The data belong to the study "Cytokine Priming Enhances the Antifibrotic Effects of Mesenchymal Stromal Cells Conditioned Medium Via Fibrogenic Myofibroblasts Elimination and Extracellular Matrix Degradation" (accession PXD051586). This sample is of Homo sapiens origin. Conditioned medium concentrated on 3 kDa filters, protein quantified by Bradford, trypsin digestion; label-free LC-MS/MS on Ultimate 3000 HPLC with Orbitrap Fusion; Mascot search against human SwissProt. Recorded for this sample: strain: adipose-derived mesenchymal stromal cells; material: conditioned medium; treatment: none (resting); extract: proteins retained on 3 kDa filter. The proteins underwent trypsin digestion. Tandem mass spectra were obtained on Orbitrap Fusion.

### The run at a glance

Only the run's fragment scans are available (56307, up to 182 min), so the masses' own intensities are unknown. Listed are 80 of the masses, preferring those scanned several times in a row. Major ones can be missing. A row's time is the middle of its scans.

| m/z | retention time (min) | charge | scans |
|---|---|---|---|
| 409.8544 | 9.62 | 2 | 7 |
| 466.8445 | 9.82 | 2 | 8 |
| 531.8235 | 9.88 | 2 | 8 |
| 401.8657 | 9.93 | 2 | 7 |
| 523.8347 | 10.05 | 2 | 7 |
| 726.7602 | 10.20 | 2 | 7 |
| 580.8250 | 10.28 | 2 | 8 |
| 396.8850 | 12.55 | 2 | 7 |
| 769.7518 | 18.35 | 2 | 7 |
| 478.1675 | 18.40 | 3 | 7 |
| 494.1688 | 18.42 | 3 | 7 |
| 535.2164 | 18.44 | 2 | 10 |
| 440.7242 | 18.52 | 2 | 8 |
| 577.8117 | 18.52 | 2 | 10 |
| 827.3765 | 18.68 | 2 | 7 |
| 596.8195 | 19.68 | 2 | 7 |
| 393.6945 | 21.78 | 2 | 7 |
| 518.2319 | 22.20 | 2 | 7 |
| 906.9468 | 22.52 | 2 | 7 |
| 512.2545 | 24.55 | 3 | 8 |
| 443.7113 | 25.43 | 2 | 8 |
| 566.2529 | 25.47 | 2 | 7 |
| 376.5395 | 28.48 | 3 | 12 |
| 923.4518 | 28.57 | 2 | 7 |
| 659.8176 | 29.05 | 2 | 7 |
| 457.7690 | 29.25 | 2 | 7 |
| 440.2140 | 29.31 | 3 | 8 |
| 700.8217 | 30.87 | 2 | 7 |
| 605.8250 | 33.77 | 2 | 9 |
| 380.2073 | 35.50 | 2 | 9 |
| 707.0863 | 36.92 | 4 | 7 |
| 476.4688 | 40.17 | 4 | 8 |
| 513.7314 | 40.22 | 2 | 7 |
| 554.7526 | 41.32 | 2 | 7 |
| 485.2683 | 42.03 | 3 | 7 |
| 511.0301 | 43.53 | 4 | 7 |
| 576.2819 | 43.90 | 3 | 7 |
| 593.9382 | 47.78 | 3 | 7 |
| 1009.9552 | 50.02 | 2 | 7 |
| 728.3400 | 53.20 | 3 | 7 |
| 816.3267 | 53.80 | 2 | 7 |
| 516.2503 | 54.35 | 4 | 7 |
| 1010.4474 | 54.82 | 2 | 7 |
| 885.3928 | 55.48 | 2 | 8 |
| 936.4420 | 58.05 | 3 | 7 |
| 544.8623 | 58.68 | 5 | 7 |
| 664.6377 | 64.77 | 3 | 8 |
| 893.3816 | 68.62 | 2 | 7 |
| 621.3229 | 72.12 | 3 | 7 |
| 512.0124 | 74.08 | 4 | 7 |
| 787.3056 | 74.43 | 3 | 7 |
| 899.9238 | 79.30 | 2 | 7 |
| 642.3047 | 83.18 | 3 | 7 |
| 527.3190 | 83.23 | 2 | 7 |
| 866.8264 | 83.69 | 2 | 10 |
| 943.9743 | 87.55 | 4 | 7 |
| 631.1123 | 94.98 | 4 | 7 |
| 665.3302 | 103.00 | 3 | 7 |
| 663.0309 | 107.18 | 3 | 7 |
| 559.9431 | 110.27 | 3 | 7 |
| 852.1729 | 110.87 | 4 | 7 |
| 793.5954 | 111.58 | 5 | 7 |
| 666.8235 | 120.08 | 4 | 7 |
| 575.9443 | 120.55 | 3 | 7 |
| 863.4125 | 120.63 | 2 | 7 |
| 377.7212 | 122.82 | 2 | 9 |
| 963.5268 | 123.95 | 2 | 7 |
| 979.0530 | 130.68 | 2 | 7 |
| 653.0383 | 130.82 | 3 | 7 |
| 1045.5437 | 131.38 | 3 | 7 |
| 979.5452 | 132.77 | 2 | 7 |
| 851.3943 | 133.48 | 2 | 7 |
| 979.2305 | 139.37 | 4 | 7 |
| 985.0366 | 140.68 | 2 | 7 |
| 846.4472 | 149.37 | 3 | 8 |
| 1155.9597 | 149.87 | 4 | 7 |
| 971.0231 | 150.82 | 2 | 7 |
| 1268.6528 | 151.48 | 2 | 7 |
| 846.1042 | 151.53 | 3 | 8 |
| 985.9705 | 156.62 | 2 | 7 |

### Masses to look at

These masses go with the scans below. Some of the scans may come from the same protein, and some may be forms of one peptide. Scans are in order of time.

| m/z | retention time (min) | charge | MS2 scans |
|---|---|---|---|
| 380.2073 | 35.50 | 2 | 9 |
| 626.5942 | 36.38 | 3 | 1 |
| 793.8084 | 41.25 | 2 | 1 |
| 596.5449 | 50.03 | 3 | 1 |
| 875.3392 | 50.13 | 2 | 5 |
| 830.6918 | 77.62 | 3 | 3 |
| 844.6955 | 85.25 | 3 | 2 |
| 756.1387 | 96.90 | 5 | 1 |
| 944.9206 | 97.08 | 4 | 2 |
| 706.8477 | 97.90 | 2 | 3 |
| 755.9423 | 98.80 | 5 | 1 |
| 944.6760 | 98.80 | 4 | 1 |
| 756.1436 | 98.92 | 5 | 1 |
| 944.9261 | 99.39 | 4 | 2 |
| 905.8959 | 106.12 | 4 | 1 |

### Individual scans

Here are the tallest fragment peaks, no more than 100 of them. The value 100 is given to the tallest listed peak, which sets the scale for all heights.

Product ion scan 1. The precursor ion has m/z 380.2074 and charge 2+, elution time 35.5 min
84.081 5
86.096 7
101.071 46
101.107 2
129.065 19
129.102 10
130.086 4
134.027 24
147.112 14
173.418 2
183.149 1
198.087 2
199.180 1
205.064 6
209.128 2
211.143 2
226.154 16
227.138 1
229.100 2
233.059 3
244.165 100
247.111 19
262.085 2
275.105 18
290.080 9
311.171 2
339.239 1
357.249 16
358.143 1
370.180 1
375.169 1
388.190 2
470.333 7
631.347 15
Peak assignments: y1 at 147.112; y2 at 244.165; y3 at 357.249; y4 at 470.333; y5 at 631.347; b2 at 129.065; b3 at 290.080; y1-H2O at 129.102; y1-NH3 at 130.086; y2-H2O at 226.154; y2-NH3 at 227.138; y3-H2O at 339.239; a2 at 101.071; a3 at 262.085; internal LP-CO at 183.149; internal AC(+58.01)-CO at 205.064; internal LP at 211.143; internal AC(+58.01) at 233.059; internal C(+58.01)L-CO at 247.111; internal C(+58.01)L at 275.105; internal C(+58.01)LL at 388.190; immonium K-NH3 at 84.081; immonium L/I at 86.096; immonium K at 101.107
Possible sequences:
#1 GAC(+58.01)LLPK (confident, 99%)

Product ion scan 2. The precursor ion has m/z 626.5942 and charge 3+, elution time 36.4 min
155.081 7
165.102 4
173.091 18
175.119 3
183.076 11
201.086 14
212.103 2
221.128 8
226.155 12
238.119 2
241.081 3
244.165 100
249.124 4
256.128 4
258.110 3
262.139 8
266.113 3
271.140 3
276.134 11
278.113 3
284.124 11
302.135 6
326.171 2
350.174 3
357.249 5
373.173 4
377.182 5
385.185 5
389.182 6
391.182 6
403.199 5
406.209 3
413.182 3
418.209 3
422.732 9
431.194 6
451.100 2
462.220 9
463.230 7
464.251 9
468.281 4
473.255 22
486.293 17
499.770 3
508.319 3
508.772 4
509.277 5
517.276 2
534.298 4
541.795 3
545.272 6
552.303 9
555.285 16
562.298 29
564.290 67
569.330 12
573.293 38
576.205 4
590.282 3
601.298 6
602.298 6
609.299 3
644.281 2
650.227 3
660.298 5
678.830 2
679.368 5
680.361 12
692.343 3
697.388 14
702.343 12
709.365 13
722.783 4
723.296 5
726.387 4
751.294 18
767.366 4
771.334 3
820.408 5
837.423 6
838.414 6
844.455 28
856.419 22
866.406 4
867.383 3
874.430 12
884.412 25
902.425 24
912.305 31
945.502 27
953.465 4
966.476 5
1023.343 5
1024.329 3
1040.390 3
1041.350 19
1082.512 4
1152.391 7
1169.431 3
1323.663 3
Peak assignments: y2 at 262.139; y3 at 391.182; y4 at 462.220; y5 at 590.282; y6 at 751.294; y7 at 912.305; y8 at 1041.350; b3 at 406.209; b4 at 463.230; b5 at 562.298; b6 at 709.365; b7 at 837.423; b8 at 966.476; y3-H2O at 373.173; y8-H2O at 1023.343; y8-NH3 at 1024.329; y9-NH3 at 1152.391; y9-H2O^2 at 576.205; y10-NH3^2 at 650.227; b3-NH3 at 389.182; b5-NH3 at 545.272; b6-NH3 at 692.343; b7-NH3 at 820.408; internal NGV at 271.140; internal NGVF at 418.209
Possible sequences:
#1 KYNGVFQEC(+58.01)C(+58.01)QAEDK (confident, 99%)

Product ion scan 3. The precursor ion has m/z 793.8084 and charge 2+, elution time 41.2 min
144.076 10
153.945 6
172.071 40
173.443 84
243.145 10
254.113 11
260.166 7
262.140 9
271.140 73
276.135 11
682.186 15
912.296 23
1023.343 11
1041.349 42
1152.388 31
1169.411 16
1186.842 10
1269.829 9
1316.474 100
Compared with scan 2, the neutral mass is about 291.16 Da lighter. Recurring here: scan 2's y2, y7 and y8. Shifted by that mass: that scan's b4 to 172.071 (b2 here), b5 to 271.140 (b3 here).
Peak assignments: y2 at 262.140; y7 at 912.296; y8 at 1041.349; y9 at 1169.411; y10 at 1316.474; b2 at 172.071; b3 at 271.140; y8-H2O at 1023.343; y9-NH3 at 1152.388; b3-NH3 at 254.113; a2 at 144.076; a3 at 243.145; internal FQ at 276.135
Possible sequences:
#1 NGVFQEC(+58.01)C(+58.01)QAEDK (confident, 99%)

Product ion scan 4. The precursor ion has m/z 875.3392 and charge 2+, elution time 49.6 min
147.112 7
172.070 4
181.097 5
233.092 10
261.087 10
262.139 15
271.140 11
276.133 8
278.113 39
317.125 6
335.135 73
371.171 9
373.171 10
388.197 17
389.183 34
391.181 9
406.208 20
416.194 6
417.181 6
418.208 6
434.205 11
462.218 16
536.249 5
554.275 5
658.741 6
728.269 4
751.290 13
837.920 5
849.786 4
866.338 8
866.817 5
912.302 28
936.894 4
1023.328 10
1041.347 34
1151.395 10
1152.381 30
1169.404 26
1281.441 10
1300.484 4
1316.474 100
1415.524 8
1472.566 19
Relative to scan 2, the neutral mass is about 128.10 Da lighter. Recurring here: scan 2's y2, y3, y4, y6, y7 and y8. Shifted by that mass: scan 2's b3 to 278.113 (b2 here), b4 to 335.135 (b3 here), b5 to 434.205 (b4 here).
Peak assignments: y1 at 147.112; y2 at 262.139; y3 at 391.181; y4 at 462.218; y6 at 751.290; y7 at 912.302; y8 at 1041.347; y9 at 1169.404; y10 at 1316.474; y10^2 at 658.741; y12 at 1472.566; b2 at 278.113; b3 at 335.135; b4 at 434.205; y3-H2O at 373.171; y8-H2O at 1023.328; y9-H2O at 1151.395; y9-NH3 at 1152.381; y12-NH3^2 at 728.269; b2-NH3 at 261.087; b3-H2O at 317.125; b4-H2O at 416.194; a4 at 406.208; precursor-H2O^2 at 866.338; precursor-NH3^2 at 866.817; internal NG at 172.070; internal NGV at 271.140; internal FQ at 276.133; internal NGVF at 418.208
Possible sequences:
#1 YNGVFQEC(+58.01)C(+58.01)QAEDK (confident, 99%)

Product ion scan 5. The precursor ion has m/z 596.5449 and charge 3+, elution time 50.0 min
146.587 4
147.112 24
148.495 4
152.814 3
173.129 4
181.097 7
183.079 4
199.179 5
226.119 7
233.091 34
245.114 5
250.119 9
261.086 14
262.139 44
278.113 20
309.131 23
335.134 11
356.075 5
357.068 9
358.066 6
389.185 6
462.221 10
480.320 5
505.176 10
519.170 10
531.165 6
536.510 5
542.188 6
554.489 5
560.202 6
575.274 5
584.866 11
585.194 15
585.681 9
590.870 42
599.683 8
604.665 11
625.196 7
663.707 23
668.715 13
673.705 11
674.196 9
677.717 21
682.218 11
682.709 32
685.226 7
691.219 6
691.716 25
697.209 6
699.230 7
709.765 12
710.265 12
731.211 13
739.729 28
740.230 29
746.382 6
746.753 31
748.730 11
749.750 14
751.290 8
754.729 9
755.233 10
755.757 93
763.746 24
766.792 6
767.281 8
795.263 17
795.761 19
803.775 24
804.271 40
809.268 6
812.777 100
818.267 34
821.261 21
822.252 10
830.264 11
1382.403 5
Against scan 4, the neutral mass is about 37.95 Da heavier. Recurring here: that scan's b2, b3, y1, y2, y4 and y6. Moved by the same mass, divided by the ion's charge: that scan's y10^2 to 677.717.
Peak assignments: y1 at 147.112; y2 at 262.139; y4 at 462.221; y6 at 751.290; y10^2 at 677.717; y12^2 at 755.757; y13^2 at 812.777; y13^3 at 542.188; b2 at 278.113; b3 at 335.134; y2-NH3 at 245.114; y10-H2O^2 at 668.715; y12-H2O^2 at 746.753; y13-H2O^2 at 803.775; y13-NH3^2 at 804.271; b2-NH3 at 261.086; a2 at 250.119; precursor-NH3^3 at 590.870
Possible sequences:
#1 YNGVFQEC(+58.01)C(+58.01)QAEDK with a calcium ion in place of two protons (+37.947 Da); the site is not settled (probable, 90%)

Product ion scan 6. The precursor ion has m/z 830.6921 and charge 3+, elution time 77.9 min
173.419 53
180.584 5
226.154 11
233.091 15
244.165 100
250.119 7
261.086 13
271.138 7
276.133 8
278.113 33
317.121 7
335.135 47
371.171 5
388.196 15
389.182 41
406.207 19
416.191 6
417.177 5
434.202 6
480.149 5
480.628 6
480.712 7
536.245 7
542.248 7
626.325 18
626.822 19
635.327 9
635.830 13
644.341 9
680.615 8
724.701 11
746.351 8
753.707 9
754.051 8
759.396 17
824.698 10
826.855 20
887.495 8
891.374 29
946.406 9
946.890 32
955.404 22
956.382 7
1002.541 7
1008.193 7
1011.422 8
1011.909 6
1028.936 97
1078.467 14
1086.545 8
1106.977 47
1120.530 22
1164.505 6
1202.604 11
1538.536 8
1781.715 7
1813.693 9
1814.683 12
Compared with scan 4, the neutral mass is about 740.39 Da heavier. The peaks in common include scan 4's b2, b3 and b4. Moved by the same mass, divided by the ion's charge: that scan's y1 to 887.495 (y8 here), y2 to 1002.541 (y9 here), y4 to 1202.604 (y11 here), y8 to 1781.715 (y15 here), y10^2 to 1028.936 (y17^2 here).
Peak assignments: y2 at 244.165; y7 at 759.396; y8 at 887.495; y9 at 1002.541; y11 at 1202.604; y13^2 at 746.351; y14^2 at 826.855; y15 at 1781.715; y15^2 at 891.374; y16^2 at 955.404; y17^2 at 1028.936; y18^2 at 1078.467; y19^2 at 1106.977; b2 at 278.113; b3 at 335.135; b4 at 434.202; y2-H2O at 226.154; y16-H2O^2 at 946.406; y16-NH3^2 at 946.890; b2-NH3 at 261.086; b3-H2O at 317.121; b4-H2O at 416.191; b4-NH3 at 417.177; a2 at 250.119; a4 at 406.207; precursor-H2O^3 at 824.698; internal NGV at 271.138; internal FQ at 276.133
Possible sequences:
#1 YNGVFQEC(+58.01)C(+58.01)QAEDKGAC(+58.01)LLPK (confident, 99%)

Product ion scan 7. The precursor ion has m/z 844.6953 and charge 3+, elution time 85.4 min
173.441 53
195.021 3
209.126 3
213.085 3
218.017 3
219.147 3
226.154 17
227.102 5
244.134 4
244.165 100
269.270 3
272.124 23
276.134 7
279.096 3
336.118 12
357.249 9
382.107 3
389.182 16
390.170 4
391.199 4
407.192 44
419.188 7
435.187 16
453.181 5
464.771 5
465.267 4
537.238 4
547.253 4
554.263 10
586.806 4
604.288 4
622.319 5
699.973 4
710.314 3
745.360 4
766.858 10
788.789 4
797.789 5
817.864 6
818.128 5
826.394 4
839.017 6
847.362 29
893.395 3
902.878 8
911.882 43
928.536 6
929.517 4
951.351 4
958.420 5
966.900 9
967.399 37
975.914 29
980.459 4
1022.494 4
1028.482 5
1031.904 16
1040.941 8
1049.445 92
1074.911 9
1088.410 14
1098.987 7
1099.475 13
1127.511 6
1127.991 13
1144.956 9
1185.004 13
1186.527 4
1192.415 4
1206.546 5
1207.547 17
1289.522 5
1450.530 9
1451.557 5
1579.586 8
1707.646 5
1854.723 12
Peak assignments: nothing assigned
Possible sequences: no peptide assigned

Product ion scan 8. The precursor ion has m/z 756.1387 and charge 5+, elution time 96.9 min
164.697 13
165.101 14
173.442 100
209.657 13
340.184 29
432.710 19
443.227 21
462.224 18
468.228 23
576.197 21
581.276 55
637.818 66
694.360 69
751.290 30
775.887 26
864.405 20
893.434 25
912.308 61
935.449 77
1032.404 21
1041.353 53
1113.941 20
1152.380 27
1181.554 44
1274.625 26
Compared with scan 2, this peptide measures about 1898.90 Da heavier. Shared peaks include scan 2's y4, y6, y7 and y8.
Peak assignments: y4 at 462.224; y6 at 751.290; y7 at 912.308; y8 at 1041.353; y17^2 at 1032.404; y18^2 at 1113.941; b6 at 864.405; b6^2 at 432.710; b7 at 935.449; b7^2 at 468.228; b9^2 at 581.276; b10 at 1274.625; b10^2 at 637.818; b11^2 at 694.360; b12^2 at 775.887; b19^2 at 1181.554; y9-NH3 at 1152.380; y9-H2O^2 at 576.197; internal PEL at 340.184
Possible sequences:
#1 RHPYFYAPELLYYANKYN(+0.98)GVFQEC(+58.01)C(+58.01)QAEDK (possible, 60%)
#2 RHPYFYAPELLYYAN(+0.98)KYNGVFQEC(+58.01)C(+58.01)QAEDK (unlikely, 20%)
Too few site-determining ions to place the modification firmly.

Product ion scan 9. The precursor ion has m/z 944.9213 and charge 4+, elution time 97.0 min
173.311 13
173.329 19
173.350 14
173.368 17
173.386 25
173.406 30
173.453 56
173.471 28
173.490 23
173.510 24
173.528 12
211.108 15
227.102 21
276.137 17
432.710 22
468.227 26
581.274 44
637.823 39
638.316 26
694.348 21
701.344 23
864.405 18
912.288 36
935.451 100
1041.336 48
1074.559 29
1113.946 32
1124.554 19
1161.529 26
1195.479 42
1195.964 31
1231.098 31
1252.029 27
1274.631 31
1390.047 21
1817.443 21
Peak assignments: y8 at 1041.336; y18^2 at 1113.946; y19^2 at 1195.479; y20^2 at 1252.029; b5 at 701.344; b6 at 864.405; b6^2 at 432.710; b7 at 935.451; b7^2 at 468.227; b9 at 1161.529; b9^2 at 581.274; b10 at 1274.631; b10^2 at 637.823; b11^2 at 694.348; b20^2 at 1231.098; internal PE at 227.102
Possible sequences:
#1 RHPYFYAPELLYYANKYN(+0.98)GVFQEC(+58.01)C(+58.01)QAEDK (likely, 70%)
#2 RHPYFYAPELLYYAN(+0.98)KYNGVFQEC(+58.01)C(+58.01)QAEDK (unlikely, 15%)
Too few site-determining ions to place the modification firmly.

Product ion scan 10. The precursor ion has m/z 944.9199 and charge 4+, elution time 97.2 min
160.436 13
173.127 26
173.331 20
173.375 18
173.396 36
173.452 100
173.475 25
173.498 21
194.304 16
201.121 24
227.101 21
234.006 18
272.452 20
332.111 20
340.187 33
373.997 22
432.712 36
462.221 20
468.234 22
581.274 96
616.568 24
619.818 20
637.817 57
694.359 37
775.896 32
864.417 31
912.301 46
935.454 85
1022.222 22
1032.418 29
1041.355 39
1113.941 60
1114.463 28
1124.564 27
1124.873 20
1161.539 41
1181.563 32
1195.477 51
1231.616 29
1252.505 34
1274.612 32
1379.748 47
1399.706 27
Compared with scan 2, the neutral mass is about 1898.89 Da heavier. The peaks in common include that scan's y4, y7 and y8.
Peak assignments: y4 at 462.221; y7 at 912.301; y8 at 1041.355; y17^2 at 1032.418; y18^2 at 1113.941; y19^2 at 1195.477; b6 at 864.417; b6^2 at 432.712; b7 at 935.454; b7^2 at 468.234; b9 at 1161.539; b9^2 at 581.274; b10 at 1274.612; b10^2 at 637.817; b11^2 at 694.359; b12^2 at 775.896; b19^2 at 1181.563; internal PE at 227.101; internal PEL at 340.187
Possible sequences:
#1 RHPYFYAPELLYYANKYN(+0.98)GVFQEC(+58.01)C(+58.01)QAEDK (likely, 65%)
#2 RHPYFYAPELLYYAN(+0.98)KYNGVFQEC(+58.01)C(+58.01)QAEDK (unlikely, 20%)
Too few site-determining ions to place the modification firmly.

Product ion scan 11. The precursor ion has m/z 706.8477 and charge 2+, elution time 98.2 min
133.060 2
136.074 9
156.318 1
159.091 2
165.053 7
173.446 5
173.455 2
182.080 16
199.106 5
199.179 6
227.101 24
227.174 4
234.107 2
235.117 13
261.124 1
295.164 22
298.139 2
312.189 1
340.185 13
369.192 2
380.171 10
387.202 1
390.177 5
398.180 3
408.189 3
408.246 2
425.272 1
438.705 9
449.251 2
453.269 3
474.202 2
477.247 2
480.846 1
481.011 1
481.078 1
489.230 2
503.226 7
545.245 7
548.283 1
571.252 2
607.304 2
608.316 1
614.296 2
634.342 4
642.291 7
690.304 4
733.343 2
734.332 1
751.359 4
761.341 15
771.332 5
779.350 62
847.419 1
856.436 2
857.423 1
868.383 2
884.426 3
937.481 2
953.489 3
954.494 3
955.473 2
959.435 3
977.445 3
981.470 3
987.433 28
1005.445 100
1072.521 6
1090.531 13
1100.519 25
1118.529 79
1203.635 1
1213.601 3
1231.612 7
Peak assignments: y1 at 182.080; y2 at 295.164; y3 at 408.246; y5 at 634.342; b2 at 235.117; b3 at 398.180; b4 at 545.245; b6 at 779.350; b6^2 at 390.177; b7^2 at 438.705; b8 at 1005.445; b8^2 at 503.226; b9 at 1118.529; b10 at 1231.612; b3-H2O at 380.171; b5-H2O at 690.304; b6-H2O at 761.341; b8-H2O at 987.433; b9-H2O at 1100.519; b10-H2O at 1213.601; b10-H2O^2 at 607.304; a8 at 977.445; a9 at 1090.531; internal PE-CO at 199.106; internal LL-CO at 199.179; internal PE at 227.101; internal LL at 227.174; internal PY at 261.124; internal APE at 298.139; internal PEL at 340.185; internal PYF at 408.189; internal PELL at 453.269; internal YFY at 474.202; internal PYFY at 571.252; internal PYFYA at 642.291; immonium Y at 136.074
Possible sequences:
#1 HPYFYAPELLY (confident, 99%)

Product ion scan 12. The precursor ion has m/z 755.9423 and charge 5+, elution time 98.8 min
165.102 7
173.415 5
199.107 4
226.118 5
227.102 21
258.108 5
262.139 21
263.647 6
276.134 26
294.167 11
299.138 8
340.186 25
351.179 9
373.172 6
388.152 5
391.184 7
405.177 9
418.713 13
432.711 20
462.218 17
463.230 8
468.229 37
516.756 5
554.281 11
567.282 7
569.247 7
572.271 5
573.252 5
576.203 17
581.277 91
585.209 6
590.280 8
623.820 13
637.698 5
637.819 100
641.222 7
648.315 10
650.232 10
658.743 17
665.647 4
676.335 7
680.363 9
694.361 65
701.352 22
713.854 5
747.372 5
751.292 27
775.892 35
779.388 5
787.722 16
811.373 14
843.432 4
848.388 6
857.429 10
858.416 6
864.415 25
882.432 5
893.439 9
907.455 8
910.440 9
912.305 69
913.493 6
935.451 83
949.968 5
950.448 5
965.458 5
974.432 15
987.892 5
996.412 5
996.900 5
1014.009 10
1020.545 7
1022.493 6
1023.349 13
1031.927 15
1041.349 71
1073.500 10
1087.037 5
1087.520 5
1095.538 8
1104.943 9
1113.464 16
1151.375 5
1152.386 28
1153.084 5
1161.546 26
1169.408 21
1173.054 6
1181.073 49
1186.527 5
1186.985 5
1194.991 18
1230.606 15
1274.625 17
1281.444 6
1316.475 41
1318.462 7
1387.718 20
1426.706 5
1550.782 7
Compared with scan 2, this peptide measures about 1897.91 Da heavier. Recurring here: that scan's y2, y3, y4, y5, y6, y7 and y8.
Peak assignments: y2 at 262.139; y3 at 391.184; y4 at 462.218; y5 at 590.280; y6 at 751.292; y7 at 912.305; y8 at 1041.349; y9 at 1169.408; y9^2 at 585.209; y10 at 1316.475; y10^2 at 658.743; y16^2 at 996.412; y17^2 at 1031.927; y18^2 at 1113.464; y19^2 at 1194.991; b2 at 294.167; b4 at 554.281; b5 at 701.352; b5^2 at 351.179; b6 at 864.415; b6^2 at 432.711; b7 at 935.451; b7^2 at 468.229; b8^2 at 516.756; b9 at 1161.546; b9^2 at 581.277; b10 at 1274.625; b10^2 at 637.819; b11 at 1387.718; b11^2 at 694.361; b12 at 1550.782; b12^2 at 775.892; b13^2 at 857.429; b15^2 at 949.968; b16^2 at 1014.009; b17^2 at 1095.538; b19^2 at 1181.073; b19^3 at 787.722; b20^2 at 1230.606; y3-H2O at 373.172; y5-H2O at 572.271; y5-NH3 at 573.252; y8-H2O at 1023.349; y9-NH3 at 1152.386; y9-H2O^2 at 576.203; y10-NH3^2 at 650.232; y16-NH3^2 at 987.892; y18-NH3^2 at 1104.943; b17-NH3^2 at 1087.037; a7 at 907.455; internal PE-CO at 199.107; internal PE at 227.102; internal QE at 258.108; internal FQ at 276.134; internal PEL at 340.186; internal FQE at 405.177; internal KYNG at 463.230
Possible sequences:
#1 RHPYFYAPELLYYANKYNGVFQEC(+58.01)C(+58.01)QAEDK (confident, 99%)

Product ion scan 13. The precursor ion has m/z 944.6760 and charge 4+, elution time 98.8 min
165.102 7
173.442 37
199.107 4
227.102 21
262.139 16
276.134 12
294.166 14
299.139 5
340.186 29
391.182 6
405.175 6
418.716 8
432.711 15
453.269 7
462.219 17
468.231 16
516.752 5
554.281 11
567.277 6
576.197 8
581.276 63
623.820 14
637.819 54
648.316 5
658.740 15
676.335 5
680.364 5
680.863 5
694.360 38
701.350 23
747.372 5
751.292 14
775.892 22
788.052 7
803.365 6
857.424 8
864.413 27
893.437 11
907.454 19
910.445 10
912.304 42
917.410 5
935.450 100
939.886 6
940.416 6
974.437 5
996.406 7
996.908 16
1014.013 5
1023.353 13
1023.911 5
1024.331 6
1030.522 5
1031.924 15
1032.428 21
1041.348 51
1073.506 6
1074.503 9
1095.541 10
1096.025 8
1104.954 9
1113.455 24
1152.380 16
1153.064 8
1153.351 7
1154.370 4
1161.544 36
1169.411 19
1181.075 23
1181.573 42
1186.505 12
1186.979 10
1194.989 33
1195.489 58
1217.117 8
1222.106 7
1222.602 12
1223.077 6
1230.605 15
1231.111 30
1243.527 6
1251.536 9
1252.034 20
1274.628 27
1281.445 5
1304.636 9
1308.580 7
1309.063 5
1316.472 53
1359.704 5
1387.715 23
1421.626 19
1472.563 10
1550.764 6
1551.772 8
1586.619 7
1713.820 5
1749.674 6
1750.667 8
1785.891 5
The same neutral mass as scan 12, in a different charge state and at about the same time. Recurring here: that scan's y8, y9, y10, y10^2, y16^2, y17^2, y18^2 and y19^2.
Peak assignments: y2 at 262.139; y3 at 391.182; y4 at 462.219; y6 at 751.292; y7 at 912.304; y8 at 1041.348; y9 at 1169.411; y10 at 1316.472; y10^2 at 658.740; y12 at 1472.563; y13 at 1586.619; y14 at 1749.674; y16^2 at 996.406; y17^2 at 1031.924; y18^2 at 1113.455; y19^2 at 1194.989; y20^2 at 1251.536; b2 at 294.166; b4 at 554.281; b5 at 701.350; b6 at 864.413; b6^2 at 432.711; b7 at 935.450; b7^2 at 468.231; b8^2 at 516.752; b9 at 1161.544; b9^2 at 581.276; b10 at 1274.628; b10^2 at 637.819; b11 at 1387.715; b11^2 at 694.360; b12 at 1550.764; b12^2 at 775.892; b13^2 at 857.424; b16^2 at 1014.013; b16^3 at 676.335; b17^2 at 1095.541; b19^2 at 1181.075; b20^2 at 1230.605; y8-NH3 at 1024.331; y9-NH3 at 1152.380; y9-H2O^2 at 576.197; y18-NH3^2 at 1104.954; b20-NH3^2 at 1222.106; a7 at 907.454; precursor-NH3^4 at 940.416; internal PE-CO at 199.107; internal PE at 227.102; internal FQ at 276.134; internal PEL at 340.186; internal FQE at 405.175; internal PELL at 453.269; y16^2 13C at 996.908; y17^2 13C at 1032.428; b19^2 13C at 1181.573; y19^2 13C at 1195.489; b20-NH3^2 13C at 1222.602; b20^2 13C at 1231.111; y20^2 13C at 1252.034; b12 13C at 1551.772; y14 13C at 1750.667
Possible sequences:
#1 RHPYFYAPELLYYANKYNGVFQEC(+58.01)C(+58.01)QAEDK (confident, 99%)

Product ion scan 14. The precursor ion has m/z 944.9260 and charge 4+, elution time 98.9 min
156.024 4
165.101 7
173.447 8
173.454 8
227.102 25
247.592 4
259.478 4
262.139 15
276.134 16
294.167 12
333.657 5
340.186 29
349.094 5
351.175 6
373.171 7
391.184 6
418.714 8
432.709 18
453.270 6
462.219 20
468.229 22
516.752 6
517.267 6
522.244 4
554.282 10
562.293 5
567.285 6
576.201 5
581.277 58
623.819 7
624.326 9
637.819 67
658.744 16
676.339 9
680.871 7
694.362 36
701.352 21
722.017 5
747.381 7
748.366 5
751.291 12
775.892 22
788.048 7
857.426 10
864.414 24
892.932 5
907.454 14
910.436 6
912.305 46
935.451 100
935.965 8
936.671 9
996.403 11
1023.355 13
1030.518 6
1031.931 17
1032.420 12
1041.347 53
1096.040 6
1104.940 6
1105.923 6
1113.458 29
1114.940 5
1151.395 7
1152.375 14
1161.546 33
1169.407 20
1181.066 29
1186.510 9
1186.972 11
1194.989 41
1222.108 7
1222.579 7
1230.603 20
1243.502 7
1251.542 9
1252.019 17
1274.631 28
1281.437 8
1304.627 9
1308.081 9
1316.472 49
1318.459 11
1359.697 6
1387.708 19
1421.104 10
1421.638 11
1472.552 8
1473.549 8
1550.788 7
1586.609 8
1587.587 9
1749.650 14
Peak assignments: y2 at 262.139; y3 at 391.184; y4 at 462.219; y6 at 751.291; y7 at 912.305; y8 at 1041.347; y9 at 1169.407; y10 at 1316.472; y10^2 at 658.744; y12 at 1472.552; y13 at 1586.609; y14 at 1749.650; y16^2 at 996.403; y17^2 at 1031.931; y18^2 at 1113.458; y19^2 at 1194.989; y20^2 at 1251.542; y21^2 at 1308.081; y23^2 at 1421.104; b2 at 294.167; b4 at 554.282; b5 at 701.352; b5^2 at 351.175; b6 at 864.414; b6^2 at 432.709; b7 at 935.451; b7^2 at 468.229; b8^2 at 516.752; b9 at 1161.546; b9^2 at 581.277; b10 at 1274.631; b10^2 at 637.819; b11 at 1387.708; b11^2 at 694.362; b12 at 1550.788; b12^2 at 775.892; b13^2 at 857.426; b14^2 at 892.932; b16^3 at 676.339; b19^2 at 1181.066; b20^2 at 1230.603; y3-H2O at 373.171; y9-H2O at 1151.395; y9-NH3 at 1152.375; y9-H2O^2 at 576.201; y18-NH3^2 at 1104.940; b20-NH3^2 at 1222.108; a7 at 907.454; internal PE at 227.102; internal FQ at 276.134; internal PEL at 340.186; internal PELL at 453.270; y12 13C at 1473.549
Possible sequences:
#1 RHPYFYAPELLYYANKYNGVFQEC(+58.01)C(+58.01)QAEDK with an M+1 precursor (confident, 99%)

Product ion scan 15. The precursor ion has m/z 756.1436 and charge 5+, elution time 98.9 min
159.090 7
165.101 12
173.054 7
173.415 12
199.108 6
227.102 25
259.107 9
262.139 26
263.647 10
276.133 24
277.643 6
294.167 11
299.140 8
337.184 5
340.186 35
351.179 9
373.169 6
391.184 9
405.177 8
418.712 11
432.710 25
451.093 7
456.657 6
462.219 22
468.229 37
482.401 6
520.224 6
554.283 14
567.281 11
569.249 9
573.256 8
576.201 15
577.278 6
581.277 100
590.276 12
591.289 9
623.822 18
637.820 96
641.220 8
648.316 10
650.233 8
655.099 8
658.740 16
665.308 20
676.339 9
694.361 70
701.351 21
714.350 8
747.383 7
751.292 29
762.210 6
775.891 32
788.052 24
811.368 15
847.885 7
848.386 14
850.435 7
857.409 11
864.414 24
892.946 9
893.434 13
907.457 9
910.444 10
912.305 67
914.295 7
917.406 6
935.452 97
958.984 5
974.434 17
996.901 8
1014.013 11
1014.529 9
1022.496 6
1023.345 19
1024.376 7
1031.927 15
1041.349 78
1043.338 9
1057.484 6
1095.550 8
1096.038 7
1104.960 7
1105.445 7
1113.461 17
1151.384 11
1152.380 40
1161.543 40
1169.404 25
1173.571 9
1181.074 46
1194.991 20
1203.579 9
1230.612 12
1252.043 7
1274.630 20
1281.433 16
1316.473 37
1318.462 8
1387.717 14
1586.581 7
Peak assignments: y2 at 262.139; y3 at 391.184; y4 at 462.219; y5 at 590.276; y6 at 751.292; y7 at 912.305; y7^2 at 456.657; y8 at 1041.349; y9 at 1169.404; y10 at 1316.473; y10^2 at 658.740; y17^2 at 1031.927; y18^2 at 1113.461; y19^2 at 1194.991; b2 at 294.167; b4 at 554.283; b4^2 at 277.643; b5 at 701.351; b5^2 at 351.179; b6 at 864.414; b6^2 at 432.710; b7 at 935.452; b7^2 at 468.229; b9 at 1161.543; b9^2 at 581.277; b10 at 1274.630; b10^2 at 637.820; b11 at 1387.717; b11^2 at 694.361; b12^2 at 775.891; b14^2 at 892.946; b16^2 at 1014.013; b16^3 at 676.339; b17^2 at 1095.550; b19^2 at 1181.074; b20^2 at 1230.612; y3-H2O at 373.169; y5-NH3 at 573.256; y8-H2O at 1023.345; y9-NH3 at 1152.380; y9-H2O^2 at 576.201; y10-NH3^2 at 650.233; a7 at 907.457; internal PE-CO at 199.108; internal PE at 227.102; internal FQ at 276.133; internal PEL at 340.186; internal FQE at 405.177; internal C(+58.01)C(+58.01)Q at 451.093
Possible sequences:
#1 RHPYFYAPELLYYANKYNGVFQEC(+58.01)C(+58.01)QAEDK with an M+1 precursor (confident, 99%)

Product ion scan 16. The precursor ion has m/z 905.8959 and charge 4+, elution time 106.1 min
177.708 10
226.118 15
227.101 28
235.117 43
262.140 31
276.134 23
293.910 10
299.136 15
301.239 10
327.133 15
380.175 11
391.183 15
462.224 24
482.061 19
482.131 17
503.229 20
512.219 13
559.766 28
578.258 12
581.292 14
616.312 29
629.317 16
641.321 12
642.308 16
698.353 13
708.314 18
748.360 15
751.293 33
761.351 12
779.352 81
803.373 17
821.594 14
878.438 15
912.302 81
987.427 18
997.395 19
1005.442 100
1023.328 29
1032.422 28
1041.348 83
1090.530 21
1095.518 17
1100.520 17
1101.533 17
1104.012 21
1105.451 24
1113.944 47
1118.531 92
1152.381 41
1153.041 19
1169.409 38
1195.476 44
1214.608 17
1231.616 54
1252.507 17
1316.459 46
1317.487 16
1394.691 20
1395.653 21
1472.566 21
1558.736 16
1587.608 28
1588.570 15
Against scan 13, the neutral mass is about 155.12 Da lighter. Recurring here: scan 13's y3, y4, y6, y7, y8, y9, y10 and y12. Shifted by that mass, divided by the ion's charge: that scan's b20^2 to 1153.041 (b19^2 here).
Peak assignments: y2 at 262.140; y3 at 391.183; y4 at 462.224; y6 at 751.293; y7 at 912.302; y8 at 1041.348; y9 at 1169.409; y10 at 1316.459; y12 at 1472.566; y13 at 1587.608; y17^2 at 1032.422; y18^2 at 1113.944; y19^2 at 1195.476; b2 at 235.117; b5 at 708.314; b6 at 779.352; b8 at 1005.442; b8^2 at 503.229; b9 at 1118.531; b9^2 at 559.766; b10 at 1231.616; b10^2 at 616.312; b11 at 1394.691; b19^2 at 1153.041; y8-H2O at 1023.328; y9-NH3 at 1152.381; y18-NH3^2 at 1105.451; b3-H2O at 380.175; b6-H2O at 761.351; b8-H2O at 987.427; b9-H2O at 1100.520; a9 at 1090.530; internal PE at 227.101; internal FQ at 276.134; internal YY at 327.133; b9-H2O 13C at 1101.533
Possible sequences:
#1 HPYFYAPELLYYANKYN(+0.98)GVFQEC(+58.01)C(+58.01)QAEDK (probable, 90%)
#2 HPYFYAPELLYYAN(+0.98)KYNGVFQEC(+58.01)C(+58.01)QAEDK (unlikely, 5%)
Too few site-determining ions to place the modification firmly.

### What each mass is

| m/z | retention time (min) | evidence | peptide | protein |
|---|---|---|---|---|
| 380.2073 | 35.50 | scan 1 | GAC(+58.01)LLPK | ALB of Bos taurus, a contaminant |
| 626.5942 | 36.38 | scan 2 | KYNGVFQEC(+58.01)C(+58.01)QAEDK | ALB of Bos taurus, a contaminant |
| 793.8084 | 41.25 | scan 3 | NGVFQEC(+58.01)C(+58.01)QAEDK | ALB of Bos taurus, a contaminant |
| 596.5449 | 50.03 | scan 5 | YNGVFQEC(+58.01)C(+58.01)QAEDK + a calcium ion in place of two protons (+37.947 Da) (site open) | ALB of Bos taurus, a contaminant |
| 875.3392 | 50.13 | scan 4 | YNGVFQEC(+58.01)C(+58.01)QAEDK | ALB of Bos taurus, a contaminant |
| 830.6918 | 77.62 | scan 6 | YNGVFQEC(+58.01)C(+58.01)QAEDKGAC(+58.01)LLPK | ALB of Bos taurus, a contaminant |
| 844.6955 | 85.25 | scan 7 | unlabelled | - |
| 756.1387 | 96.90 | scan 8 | RHPYFYAPELLYYANKYN(+0.98)GVFQEC(+58.01)C(+58.01)QAEDK (uncertain) | ALB of Bos taurus, a contaminant, if the peptide is right |
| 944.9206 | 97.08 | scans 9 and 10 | RHPYFYAPELLYYANKYN(+0.98)GVFQEC(+58.01)C(+58.01)QAEDK (site uncertain) | ALB of Bos taurus, a contaminant |
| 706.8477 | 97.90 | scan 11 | HPYFYAPELLY | ALB of Bos taurus, a contaminant |
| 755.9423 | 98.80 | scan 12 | RHPYFYAPELLYYANKYNGVFQEC(+58.01)C(+58.01)QAEDK | ALB of Bos taurus, a contaminant |
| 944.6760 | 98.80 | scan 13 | RHPYFYAPELLYYANKYNGVFQEC(+58.01)C(+58.01)QAEDK | ALB of Bos taurus, a contaminant |
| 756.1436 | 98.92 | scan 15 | RHPYFYAPELLYYANKYNGVFQEC(+58.01)C(+58.01)QAEDK with an M+1 precursor | ALB of Bos taurus, a contaminant |
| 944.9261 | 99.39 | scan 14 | RHPYFYAPELLYYANKYNGVFQEC(+58.01)C(+58.01)QAEDK with an M+1 precursor | ALB of Bos taurus, a contaminant |
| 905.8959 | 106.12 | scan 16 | HPYFYAPELLYYANKYN(+0.98)GVFQEC(+58.01)C(+58.01)QAEDK (site uncertain) | ALB of Bos taurus, a contaminant |

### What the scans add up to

- Scans 1, 2, 3, 4, 5, 6, 9, 10, 11, 12, 13, 14, 15 and 16: 8 peptides of Albumin (ALB, P02769, Bos taurus), a common contaminant. These scans cover residues 168-204 of its 607 residues. Scan 8 may belong here too.